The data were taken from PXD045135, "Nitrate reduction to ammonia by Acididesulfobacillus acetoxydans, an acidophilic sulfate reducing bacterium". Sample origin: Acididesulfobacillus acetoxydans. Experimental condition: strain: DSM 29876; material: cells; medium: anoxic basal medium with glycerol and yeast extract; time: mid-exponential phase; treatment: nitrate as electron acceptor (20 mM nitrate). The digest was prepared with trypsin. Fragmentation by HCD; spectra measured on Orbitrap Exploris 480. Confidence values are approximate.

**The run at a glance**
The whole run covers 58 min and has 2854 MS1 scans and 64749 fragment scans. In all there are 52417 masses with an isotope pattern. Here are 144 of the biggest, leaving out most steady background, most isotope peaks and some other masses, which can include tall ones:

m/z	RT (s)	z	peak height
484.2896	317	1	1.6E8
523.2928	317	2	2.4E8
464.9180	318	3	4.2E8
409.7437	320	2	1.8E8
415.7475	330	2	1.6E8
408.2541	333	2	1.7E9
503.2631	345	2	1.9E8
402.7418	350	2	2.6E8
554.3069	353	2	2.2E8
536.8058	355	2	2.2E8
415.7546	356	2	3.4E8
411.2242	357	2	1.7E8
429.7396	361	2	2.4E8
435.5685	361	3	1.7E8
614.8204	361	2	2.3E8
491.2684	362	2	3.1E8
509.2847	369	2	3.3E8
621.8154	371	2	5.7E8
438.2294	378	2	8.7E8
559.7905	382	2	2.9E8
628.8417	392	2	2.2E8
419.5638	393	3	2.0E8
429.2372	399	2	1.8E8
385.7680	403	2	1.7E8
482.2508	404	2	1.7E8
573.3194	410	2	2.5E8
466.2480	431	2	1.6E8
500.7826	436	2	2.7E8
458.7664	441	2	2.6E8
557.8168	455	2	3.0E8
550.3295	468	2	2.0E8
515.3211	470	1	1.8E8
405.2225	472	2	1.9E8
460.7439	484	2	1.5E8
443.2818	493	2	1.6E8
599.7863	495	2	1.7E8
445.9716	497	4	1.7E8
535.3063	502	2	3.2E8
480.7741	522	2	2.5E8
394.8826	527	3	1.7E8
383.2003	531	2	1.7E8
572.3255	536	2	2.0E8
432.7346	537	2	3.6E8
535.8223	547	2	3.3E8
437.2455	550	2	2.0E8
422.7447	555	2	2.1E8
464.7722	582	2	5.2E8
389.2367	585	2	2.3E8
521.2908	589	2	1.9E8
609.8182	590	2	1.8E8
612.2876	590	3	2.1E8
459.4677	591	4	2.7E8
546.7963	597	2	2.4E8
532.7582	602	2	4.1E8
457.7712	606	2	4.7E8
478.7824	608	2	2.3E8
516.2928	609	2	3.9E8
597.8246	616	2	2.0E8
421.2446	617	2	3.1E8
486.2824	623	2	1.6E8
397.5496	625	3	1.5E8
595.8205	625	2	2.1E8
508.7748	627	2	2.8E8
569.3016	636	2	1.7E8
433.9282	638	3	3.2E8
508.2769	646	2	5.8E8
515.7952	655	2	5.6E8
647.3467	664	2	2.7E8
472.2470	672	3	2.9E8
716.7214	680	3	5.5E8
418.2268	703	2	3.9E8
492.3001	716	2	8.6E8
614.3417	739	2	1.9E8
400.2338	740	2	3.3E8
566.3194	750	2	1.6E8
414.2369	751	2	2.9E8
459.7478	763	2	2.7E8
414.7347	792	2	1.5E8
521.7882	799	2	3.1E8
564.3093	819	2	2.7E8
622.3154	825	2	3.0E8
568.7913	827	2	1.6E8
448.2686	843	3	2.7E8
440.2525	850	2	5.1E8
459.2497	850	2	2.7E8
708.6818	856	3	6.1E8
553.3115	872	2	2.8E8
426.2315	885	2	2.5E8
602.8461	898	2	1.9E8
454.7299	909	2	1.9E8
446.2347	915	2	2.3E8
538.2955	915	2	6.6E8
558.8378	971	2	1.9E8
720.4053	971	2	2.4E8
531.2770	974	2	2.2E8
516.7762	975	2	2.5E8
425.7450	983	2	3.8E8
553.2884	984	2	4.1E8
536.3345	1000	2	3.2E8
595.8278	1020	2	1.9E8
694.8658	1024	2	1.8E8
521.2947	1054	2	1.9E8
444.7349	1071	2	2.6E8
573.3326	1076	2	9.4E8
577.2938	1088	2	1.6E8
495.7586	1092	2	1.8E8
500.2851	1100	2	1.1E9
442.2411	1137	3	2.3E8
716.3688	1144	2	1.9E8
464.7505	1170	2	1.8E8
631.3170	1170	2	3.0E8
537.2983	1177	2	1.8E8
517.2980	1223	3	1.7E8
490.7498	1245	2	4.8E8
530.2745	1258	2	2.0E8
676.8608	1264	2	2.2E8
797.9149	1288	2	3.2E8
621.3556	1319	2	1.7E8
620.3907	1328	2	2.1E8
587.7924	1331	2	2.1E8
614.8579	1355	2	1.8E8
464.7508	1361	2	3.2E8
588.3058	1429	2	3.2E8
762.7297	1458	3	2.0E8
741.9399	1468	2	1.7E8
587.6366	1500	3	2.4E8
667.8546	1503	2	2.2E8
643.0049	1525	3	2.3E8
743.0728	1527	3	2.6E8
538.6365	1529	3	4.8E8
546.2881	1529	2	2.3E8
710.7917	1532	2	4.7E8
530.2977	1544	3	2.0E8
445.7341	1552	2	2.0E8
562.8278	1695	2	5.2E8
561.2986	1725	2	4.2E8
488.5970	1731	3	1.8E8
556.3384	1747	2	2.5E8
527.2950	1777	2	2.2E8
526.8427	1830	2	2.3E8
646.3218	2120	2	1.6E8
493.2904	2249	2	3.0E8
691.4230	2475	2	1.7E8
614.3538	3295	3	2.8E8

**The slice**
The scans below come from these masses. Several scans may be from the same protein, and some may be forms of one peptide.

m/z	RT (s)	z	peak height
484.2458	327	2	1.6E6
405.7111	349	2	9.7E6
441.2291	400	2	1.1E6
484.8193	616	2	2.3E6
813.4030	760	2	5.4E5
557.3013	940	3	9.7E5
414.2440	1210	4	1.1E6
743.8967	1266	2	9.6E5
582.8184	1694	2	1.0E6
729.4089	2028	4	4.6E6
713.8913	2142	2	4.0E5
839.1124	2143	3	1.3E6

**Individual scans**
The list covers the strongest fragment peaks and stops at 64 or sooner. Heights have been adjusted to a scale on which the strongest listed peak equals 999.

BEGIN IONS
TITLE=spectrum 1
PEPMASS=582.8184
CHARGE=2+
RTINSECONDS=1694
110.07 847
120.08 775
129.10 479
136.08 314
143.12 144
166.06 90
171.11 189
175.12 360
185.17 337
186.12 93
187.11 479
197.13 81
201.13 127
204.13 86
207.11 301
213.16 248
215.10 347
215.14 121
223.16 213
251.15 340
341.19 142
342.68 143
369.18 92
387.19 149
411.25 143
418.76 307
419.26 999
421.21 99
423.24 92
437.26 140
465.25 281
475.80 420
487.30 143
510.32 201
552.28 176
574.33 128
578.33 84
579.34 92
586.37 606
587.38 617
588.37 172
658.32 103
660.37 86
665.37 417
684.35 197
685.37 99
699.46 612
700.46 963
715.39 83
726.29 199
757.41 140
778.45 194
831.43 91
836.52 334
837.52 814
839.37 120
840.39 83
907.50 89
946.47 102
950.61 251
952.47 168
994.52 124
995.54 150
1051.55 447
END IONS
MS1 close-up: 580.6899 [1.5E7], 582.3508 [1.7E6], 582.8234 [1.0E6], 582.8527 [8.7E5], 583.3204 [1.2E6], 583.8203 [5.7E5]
Peak assignments:
m/z 175.12: y1+
m/z 423.24: y3+
m/z 552.28: y4+
m/z 665.37: y5+
m/z 778.45: y6+
m/z 907.50: y7+
m/z 994.52: y8+
m/z 1051.55: y9+
m/z 171.11: b2+
m/z 387.19: b4+
m/z 369.18: b4-H2O+
m/z 143.12: a2+
m/z 120.08: imm. F
Call: IGSEILEFTR
ID confidence: 99%
Other possibilities: none close
Looks chimeric with: DVLHIVQAIR (2+, m/z 582.35): b2+ 215.10, b4+ 465.25, y4+ 487.30, b5+ 578.33, y5+ 586.37, y7+ 836.52

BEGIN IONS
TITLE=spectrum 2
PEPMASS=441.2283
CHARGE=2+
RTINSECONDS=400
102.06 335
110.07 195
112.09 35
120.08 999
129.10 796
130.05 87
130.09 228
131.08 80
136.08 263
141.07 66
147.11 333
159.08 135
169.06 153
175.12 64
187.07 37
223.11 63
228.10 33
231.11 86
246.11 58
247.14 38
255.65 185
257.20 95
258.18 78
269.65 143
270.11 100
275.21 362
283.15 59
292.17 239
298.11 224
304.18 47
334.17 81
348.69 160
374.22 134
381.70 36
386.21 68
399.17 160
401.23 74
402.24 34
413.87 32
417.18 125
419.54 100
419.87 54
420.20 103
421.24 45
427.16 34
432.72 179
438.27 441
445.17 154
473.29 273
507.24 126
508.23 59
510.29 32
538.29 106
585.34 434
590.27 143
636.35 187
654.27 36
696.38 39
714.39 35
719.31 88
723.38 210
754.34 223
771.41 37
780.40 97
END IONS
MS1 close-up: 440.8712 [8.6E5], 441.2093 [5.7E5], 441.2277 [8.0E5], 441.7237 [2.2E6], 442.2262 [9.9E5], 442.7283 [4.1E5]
Peak assignments:
m/z 374.22: y3+
m/z 473.29: y4+
m/z 636.35: y5+
m/z 723.38: y6+
m/z 780.40: y7+
m/z 159.08: b2+
m/z 246.11: b3+
m/z 508.23: b5+
m/z 381.70: y7-H2O++
m/z 141.07: b2-H2O+
m/z 228.10: b3-H2O+
m/z 131.08: a2+
m/z 432.72: precursor-NH3++
m/z 112.09: imm. R-NH3
m/z 136.08: imm. Y
Call: TGSYVQRA
ID confidence: 99%
Other possibilities: none close
Looks chimeric with: RFPHEM[+15.9949]SGGMR (3+, m/z 440.87): y1+ 175.12, b2+ 304.18, b3+ 401.23, y4+ 420.20, y5+ 507.24, b4+ 538.29, y6+ 654.27

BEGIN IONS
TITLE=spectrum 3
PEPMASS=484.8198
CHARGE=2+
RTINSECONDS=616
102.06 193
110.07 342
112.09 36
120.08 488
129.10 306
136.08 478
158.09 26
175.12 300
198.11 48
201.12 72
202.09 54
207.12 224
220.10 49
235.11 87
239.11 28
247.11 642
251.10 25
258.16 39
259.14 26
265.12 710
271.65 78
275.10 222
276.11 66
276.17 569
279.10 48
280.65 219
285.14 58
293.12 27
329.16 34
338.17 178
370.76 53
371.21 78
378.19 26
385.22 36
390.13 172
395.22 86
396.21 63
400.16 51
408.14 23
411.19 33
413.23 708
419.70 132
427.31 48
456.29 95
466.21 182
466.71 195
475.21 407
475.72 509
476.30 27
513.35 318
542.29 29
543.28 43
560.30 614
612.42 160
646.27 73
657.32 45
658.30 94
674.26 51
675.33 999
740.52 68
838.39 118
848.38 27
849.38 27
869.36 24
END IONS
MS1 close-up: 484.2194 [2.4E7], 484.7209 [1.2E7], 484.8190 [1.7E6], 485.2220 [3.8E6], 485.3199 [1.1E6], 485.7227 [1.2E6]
Peak assignments:
m/z 175.12: y1+
m/z 513.35: y4+
m/z 612.42: y5+
m/z 740.52: y6+
m/z 370.76: y6++
m/z 427.31: y7++
m/z 456.29: b4+
m/z 158.09: y1-NH3+
m/z 201.12: a2+
m/z 476.30: precursor-NH3++
m/z 112.09: imm. R-NH3
Call: DLKVPLKR
ID confidence: 90%
Other possibilities: none close

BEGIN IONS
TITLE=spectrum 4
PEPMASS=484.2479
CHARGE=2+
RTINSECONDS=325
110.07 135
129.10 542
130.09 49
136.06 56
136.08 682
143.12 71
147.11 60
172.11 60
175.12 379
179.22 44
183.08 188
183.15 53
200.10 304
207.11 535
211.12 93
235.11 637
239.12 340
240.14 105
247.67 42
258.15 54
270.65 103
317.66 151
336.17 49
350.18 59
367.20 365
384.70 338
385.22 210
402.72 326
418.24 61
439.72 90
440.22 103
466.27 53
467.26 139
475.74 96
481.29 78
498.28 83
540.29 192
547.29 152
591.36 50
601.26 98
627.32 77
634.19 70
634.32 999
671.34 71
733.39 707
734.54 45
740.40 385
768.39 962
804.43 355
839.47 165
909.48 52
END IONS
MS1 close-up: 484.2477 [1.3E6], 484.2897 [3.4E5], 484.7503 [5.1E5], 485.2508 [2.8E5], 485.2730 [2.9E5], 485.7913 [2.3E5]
Peak assignments:
m/z 175.12: y1+
m/z 418.24: y3+
m/z 547.29: y4+
m/z 634.32: y5+
m/z 317.66: y5++
m/z 733.39: y6+
m/z 367.20: y6++
m/z 804.43: y7+
m/z 402.72: y7++
m/z 235.11: b2+
m/z 207.11: a2+
m/z 240.14: int(EK-H2O)
m/z 258.15: int(EK)
m/z 136.08: imm. Y
Call: YAVSEKDR
ID confidence: 99%
Other possibilities: none close

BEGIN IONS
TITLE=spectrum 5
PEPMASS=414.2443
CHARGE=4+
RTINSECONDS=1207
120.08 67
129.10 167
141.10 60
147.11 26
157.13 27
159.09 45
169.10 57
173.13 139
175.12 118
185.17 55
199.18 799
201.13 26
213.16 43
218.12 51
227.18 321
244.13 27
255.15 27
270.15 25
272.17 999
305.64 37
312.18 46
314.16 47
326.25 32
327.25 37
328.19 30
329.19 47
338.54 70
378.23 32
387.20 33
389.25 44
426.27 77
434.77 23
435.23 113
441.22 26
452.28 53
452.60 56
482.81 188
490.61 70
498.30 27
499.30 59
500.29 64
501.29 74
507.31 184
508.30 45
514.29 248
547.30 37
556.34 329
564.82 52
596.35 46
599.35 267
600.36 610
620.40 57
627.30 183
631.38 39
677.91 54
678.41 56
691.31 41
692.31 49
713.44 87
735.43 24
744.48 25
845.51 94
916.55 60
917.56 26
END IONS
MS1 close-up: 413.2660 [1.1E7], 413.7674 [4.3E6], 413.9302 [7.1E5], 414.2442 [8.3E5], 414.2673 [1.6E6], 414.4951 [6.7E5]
Peak assignments:
m/z 175.12: y1+
m/z 329.19: y3+
m/z 499.30: y5+
m/z 596.35: y6+
m/z 426.27: y8++
m/z 482.81: y9++
m/z 556.34: y10++
m/z 620.40: y11++
m/z 677.91: y12++
m/z 452.28: y12+++
m/z 735.43: y13++
m/z 490.61: y13+++
m/z 514.29: y14+++
m/z 157.13: a2+
m/z 389.25: int(KFI)
m/z 120.08: imm. F
m/z 678.41: y12++ isotope
Call: IADDKFIVRPGIPGR
ID confidence: 95%
Other possibilities: none close

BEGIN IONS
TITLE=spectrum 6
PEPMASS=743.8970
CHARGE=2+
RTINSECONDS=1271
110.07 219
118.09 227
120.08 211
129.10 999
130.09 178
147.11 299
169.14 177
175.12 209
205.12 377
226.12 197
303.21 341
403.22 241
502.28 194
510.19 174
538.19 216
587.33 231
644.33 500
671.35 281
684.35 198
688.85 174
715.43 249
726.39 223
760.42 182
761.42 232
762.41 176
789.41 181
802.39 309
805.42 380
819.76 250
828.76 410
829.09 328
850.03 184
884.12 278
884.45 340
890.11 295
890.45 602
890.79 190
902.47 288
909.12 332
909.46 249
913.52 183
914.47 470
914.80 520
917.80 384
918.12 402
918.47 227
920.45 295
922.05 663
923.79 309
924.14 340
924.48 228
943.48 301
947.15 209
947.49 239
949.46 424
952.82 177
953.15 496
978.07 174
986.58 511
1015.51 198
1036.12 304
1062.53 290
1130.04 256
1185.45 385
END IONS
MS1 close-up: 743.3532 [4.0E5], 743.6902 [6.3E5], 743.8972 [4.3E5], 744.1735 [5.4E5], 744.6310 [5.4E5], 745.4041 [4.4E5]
Peak assignments:
m/z 175.12: y1+
m/z 671.35: y6+
m/z 802.39: y7+
m/z 949.46: y8+
m/z 1062.53: y9+
m/z 644.33: y11++
m/z 120.08: imm. F
Call: KAPQLFMGPVENR
ID confidence: 90%
Other possibilities: none close

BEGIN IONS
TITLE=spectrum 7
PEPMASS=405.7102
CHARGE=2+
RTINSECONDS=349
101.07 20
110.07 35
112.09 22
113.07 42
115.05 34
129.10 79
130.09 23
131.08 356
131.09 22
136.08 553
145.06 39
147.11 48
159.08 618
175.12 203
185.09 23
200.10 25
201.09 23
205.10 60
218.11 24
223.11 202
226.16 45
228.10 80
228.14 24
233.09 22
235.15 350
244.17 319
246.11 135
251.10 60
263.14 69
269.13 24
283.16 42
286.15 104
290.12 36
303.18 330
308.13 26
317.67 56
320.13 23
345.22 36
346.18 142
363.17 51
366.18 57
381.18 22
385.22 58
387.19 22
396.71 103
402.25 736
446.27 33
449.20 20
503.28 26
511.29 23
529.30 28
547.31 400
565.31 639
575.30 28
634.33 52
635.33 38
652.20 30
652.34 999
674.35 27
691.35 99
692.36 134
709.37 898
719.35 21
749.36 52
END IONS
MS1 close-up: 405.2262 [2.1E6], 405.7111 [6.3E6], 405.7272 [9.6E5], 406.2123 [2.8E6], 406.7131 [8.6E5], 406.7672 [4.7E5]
Against scan 2, the neutral mass is about 71.04 Da lighter. Recurring here: scan 2's b2+ and b3+. Shifted by that mass: that scan's y3+ to 303.18 (y2+ here), y4+ to 402.25 (y3+ here), y5+ to 565.31 (y4+ here), y6+ to 652.34 (y5+ here), y7+ to 709.37 (y6+ here).
Peak assignments:
m/z 175.12: y1+
m/z 303.18: y2+
m/z 402.25: y3+
m/z 565.31: y4+
m/z 283.16: y4++
m/z 652.34: y5+
m/z 709.37: y6+
m/z 159.08: b2+
m/z 246.11: b3+
m/z 286.15: y2-NH3+
m/z 385.22: y3-NH3+
m/z 634.33: y5-H2O+
m/z 317.67: y5-H2O++
m/z 691.35: y6-H2O+
m/z 346.18: y6-H2O++
m/z 228.10: b3-H2O+
m/z 131.08: a2+
m/z 218.11: a3+
m/z 396.71: precursor-H2O++
m/z 145.06: int(GS)
m/z 223.11: int(SY-CO)
m/z 228.14: int(VQ)
m/z 233.09: int(SY-H2O)
m/z 235.15: int(YV-CO)
m/z 251.10: int(SY)
m/z 263.14: int(YV)
m/z 290.12: int(GSY-H2O)
m/z 308.13: int(GSY)
m/z 101.07: imm. Q
m/z 112.09: imm. R-NH3
m/z 136.08: imm. Y
Call: TGSYVQR
ID confidence: 99%
Other possibilities: none close

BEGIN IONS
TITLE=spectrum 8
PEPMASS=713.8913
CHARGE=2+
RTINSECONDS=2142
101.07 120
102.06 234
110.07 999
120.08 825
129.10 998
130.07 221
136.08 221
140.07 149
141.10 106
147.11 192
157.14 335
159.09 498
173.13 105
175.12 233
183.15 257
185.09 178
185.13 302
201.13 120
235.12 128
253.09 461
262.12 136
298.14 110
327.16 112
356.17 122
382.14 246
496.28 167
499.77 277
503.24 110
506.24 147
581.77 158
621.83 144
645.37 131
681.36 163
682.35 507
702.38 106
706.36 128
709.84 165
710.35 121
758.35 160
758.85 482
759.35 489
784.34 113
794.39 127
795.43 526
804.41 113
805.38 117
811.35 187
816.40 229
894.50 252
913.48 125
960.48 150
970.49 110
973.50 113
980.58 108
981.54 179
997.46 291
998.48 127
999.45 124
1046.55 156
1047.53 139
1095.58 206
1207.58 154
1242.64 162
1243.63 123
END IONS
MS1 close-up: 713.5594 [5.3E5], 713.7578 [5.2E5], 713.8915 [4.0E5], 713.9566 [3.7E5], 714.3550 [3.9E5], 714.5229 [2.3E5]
Peak assignments:
m/z 147.11: y1+
m/z 496.28: y4+
m/z 682.35: y6+
m/z 795.43: y7+
m/z 894.50: y8+
m/z 981.54: y9+
m/z 1095.58: y10+
m/z 1242.64: y11+
m/z 621.83: y11++
m/z 185.13: b2+
m/z 129.10: y1-H2O+
m/z 913.48: b9-H2O+
m/z 157.14: a2+
m/z 102.06: imm. E
m/z 120.08: imm. F
Call: LAFNSVIGEFTTK
ID confidence: 99%
Other possibilities: none close

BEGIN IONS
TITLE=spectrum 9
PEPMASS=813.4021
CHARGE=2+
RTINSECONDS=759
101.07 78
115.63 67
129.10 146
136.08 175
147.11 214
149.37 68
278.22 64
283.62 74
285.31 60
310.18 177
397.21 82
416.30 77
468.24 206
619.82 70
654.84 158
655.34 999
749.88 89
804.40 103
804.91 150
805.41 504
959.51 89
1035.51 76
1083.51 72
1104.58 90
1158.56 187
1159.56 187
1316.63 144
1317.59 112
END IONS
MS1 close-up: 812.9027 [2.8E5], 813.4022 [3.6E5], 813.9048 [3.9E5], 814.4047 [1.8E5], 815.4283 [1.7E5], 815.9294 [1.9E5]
Peak assignments:
m/z 147.11: y1+
m/z 310.18: y2+
m/z 397.21: y3+
m/z 468.24: y4+
m/z 1035.51: y9+
m/z 1158.56: b10+
m/z 1316.63: b12+
m/z 129.10: y1-H2O+
m/z 804.40: precursor-H2O++
m/z 101.07: imm. Q
m/z 136.08: imm. Y
m/z 804.91: precursor-H2O++ isotope
m/z 1159.56: b10+ isotope
Call: LSQFDRPAQDASYK
ID confidence: 90%
Other possibilities: none close

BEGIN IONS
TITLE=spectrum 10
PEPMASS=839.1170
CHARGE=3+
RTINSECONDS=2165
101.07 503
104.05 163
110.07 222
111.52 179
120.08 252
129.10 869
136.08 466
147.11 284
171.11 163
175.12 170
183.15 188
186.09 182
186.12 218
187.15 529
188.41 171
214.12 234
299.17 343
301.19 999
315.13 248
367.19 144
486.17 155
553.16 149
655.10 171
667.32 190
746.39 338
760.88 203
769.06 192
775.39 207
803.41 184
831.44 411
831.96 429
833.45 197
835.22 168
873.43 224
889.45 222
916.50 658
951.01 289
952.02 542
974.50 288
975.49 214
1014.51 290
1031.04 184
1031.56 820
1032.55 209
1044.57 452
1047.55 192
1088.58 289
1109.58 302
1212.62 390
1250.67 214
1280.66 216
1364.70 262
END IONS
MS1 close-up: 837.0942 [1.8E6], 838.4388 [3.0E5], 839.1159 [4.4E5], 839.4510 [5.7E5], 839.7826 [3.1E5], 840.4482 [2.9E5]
Peak assignments:
m/z 147.11: y1+
m/z 301.19: y3+
m/z 746.39: y7+
m/z 974.50: y9+
m/z 1250.67: y11+
m/z 1364.70: y12+
m/z 831.44: y15++
m/z 916.50: y17++
m/z 952.02: y18++
m/z 1044.57: y20++
m/z 171.11: b2+
m/z 299.17: b3+
m/z 129.10: y1-H2O+
m/z 186.12: y2-H2O+
m/z 667.32: b7-NH3+
m/z 833.45: precursor-NH3+++
m/z 315.13: int(GQE)
m/z 101.07: imm. Q
m/z 136.08: imm. Y
Call: LGQEGQAGLLALNYLDLSSRDPGK
ID confidence: 90%
Other possibilities: none close

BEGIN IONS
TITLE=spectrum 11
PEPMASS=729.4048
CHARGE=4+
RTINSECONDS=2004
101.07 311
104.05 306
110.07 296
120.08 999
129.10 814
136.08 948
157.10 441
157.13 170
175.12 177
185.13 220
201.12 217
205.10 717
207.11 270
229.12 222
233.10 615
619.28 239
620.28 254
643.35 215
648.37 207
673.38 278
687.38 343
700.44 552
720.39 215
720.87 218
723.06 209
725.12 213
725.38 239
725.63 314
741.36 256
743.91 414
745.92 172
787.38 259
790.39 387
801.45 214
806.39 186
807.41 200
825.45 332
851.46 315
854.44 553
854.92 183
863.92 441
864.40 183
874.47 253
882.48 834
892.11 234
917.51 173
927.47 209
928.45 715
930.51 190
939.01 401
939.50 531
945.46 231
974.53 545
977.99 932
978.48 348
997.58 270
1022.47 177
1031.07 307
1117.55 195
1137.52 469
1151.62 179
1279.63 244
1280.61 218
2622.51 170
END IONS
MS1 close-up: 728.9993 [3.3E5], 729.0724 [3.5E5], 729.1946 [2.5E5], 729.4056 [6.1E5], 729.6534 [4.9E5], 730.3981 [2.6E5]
Peak assignments:
m/z 700.44: y7+
m/z 687.38: y13++
m/z 743.91: y14++
m/z 825.45: y15++
m/z 882.48: y16++
m/z 939.01: y17++
m/z 974.53: y18++
m/z 1031.07: y19++
m/z 741.36: b8+
m/z 854.44: b9+
m/z 1151.62: b12+
m/z 129.10: y1-H2O+
m/z 201.12: y4-NH3++
m/z 930.51: y17-NH3++
m/z 101.07: imm. Q
m/z 136.08: imm. Y
Call: LGQEGQAGLLALNYLDLSSRDPGKSALK
ID confidence: 90%
Other possibilities: none close

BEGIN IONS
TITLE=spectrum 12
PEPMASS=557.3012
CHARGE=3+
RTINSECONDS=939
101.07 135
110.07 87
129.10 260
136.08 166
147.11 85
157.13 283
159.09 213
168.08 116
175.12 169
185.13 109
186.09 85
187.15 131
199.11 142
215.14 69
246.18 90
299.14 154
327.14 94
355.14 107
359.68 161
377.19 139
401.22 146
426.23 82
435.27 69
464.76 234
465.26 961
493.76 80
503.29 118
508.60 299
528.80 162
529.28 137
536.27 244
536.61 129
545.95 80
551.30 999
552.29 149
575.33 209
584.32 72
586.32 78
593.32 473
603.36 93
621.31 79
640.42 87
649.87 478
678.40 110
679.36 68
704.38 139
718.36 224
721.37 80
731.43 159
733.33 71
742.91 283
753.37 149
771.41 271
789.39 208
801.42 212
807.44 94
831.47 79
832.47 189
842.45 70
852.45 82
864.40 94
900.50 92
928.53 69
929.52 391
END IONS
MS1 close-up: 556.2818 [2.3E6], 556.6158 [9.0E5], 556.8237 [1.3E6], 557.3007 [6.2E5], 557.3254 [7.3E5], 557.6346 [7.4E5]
Peak assignments:
m/z 147.11: y1+
m/z 575.33: y5+
m/z 704.38: y6+
m/z 801.42: y7+
m/z 401.22: y7++
m/z 900.50: y8+
m/z 528.80: y9++
m/z 593.32: y10++
m/z 649.87: y11++
m/z 742.91: y12++
m/z 771.41: y13++
m/z 186.09: b2+
m/z 129.10: y1-H2O+
m/z 584.32: y10-H2O++
m/z 168.08: b2-H2O+
m/z 355.14: b3-NH3+
m/z 753.37: b6-NH3+
m/z 377.19: b6-NH3++
m/z 852.45: b7-NH3+
m/z 426.23: b7-H2O++
m/z 101.07: a1+
m/z 551.30: precursor-H2O+++
m/z 159.09: imm. W
Call: QGWLERVPESANRK
ID confidence: 99%
Other possibilities: none close
Looks chimeric with: RVESM[+15.9949]NMEDKIFR (3+, m/z 557.61): y1+ 175.12, y3+ 435.27, y5+ 678.40, b6+ 733.33, y6+ 807.44

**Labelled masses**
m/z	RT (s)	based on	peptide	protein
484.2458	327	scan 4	YAVSEKDR	VanW like protein (A0A8S0XX91)
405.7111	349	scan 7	TGSYVQR	efp
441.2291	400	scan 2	TGSYVQRA	efp
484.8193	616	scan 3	DLKVPLKR	CoA binding domain protein (A0A8S0W3Y1)
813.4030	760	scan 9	LSQFDRPAQDASYK	VanW like protein (A0A8S0XX91)
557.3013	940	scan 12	QGWLERVPESANRK	Transcriptional regulator Spx (A0A8S0WEM1)
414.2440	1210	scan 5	IADDKFIVRPGIPGR	VanW like protein (A0A8S0XX91)
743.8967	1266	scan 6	KAPQLFMGPVENR	Bifunctional protein NCOAT (A0A8S0WGM1)
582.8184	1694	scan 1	IGSEILEFTR	Bifunctional protein NCOAT (A0A8S0WGM1)
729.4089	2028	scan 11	LGQEGQAGLLALNYLDLSSRDPGKSALK	Bifunctional protein NCOAT (A0A8S0WGM1)
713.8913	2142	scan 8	LAFNSVIGEFTTK	VanW like protein (A0A8S0XX91)
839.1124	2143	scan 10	LGQEGQAGLLALNYLDLSSRDPGK	Bifunctional protein NCOAT (A0A8S0WGM1)

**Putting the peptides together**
- Scans 1, 6, 10 and 11: 4 peptides of Bifunctional protein NCOAT (DEACI_2630, A0A8S0WGM1). These scans cover residues 312-324, 462-489 and 506-515 of its 520 residues.
- Scans 2 and 7: 2 peptides of Elongation factor P (efp, A0A8S0WZS4). These scans cover residues 178-185 of its 185 residues.
- Scans 4, 5, 8 and 9: 4 peptides of VanW like protein (DEACI_1500, A0A8S0XX91). These scans cover residues 137-165 and 208-228 of its 442 residues.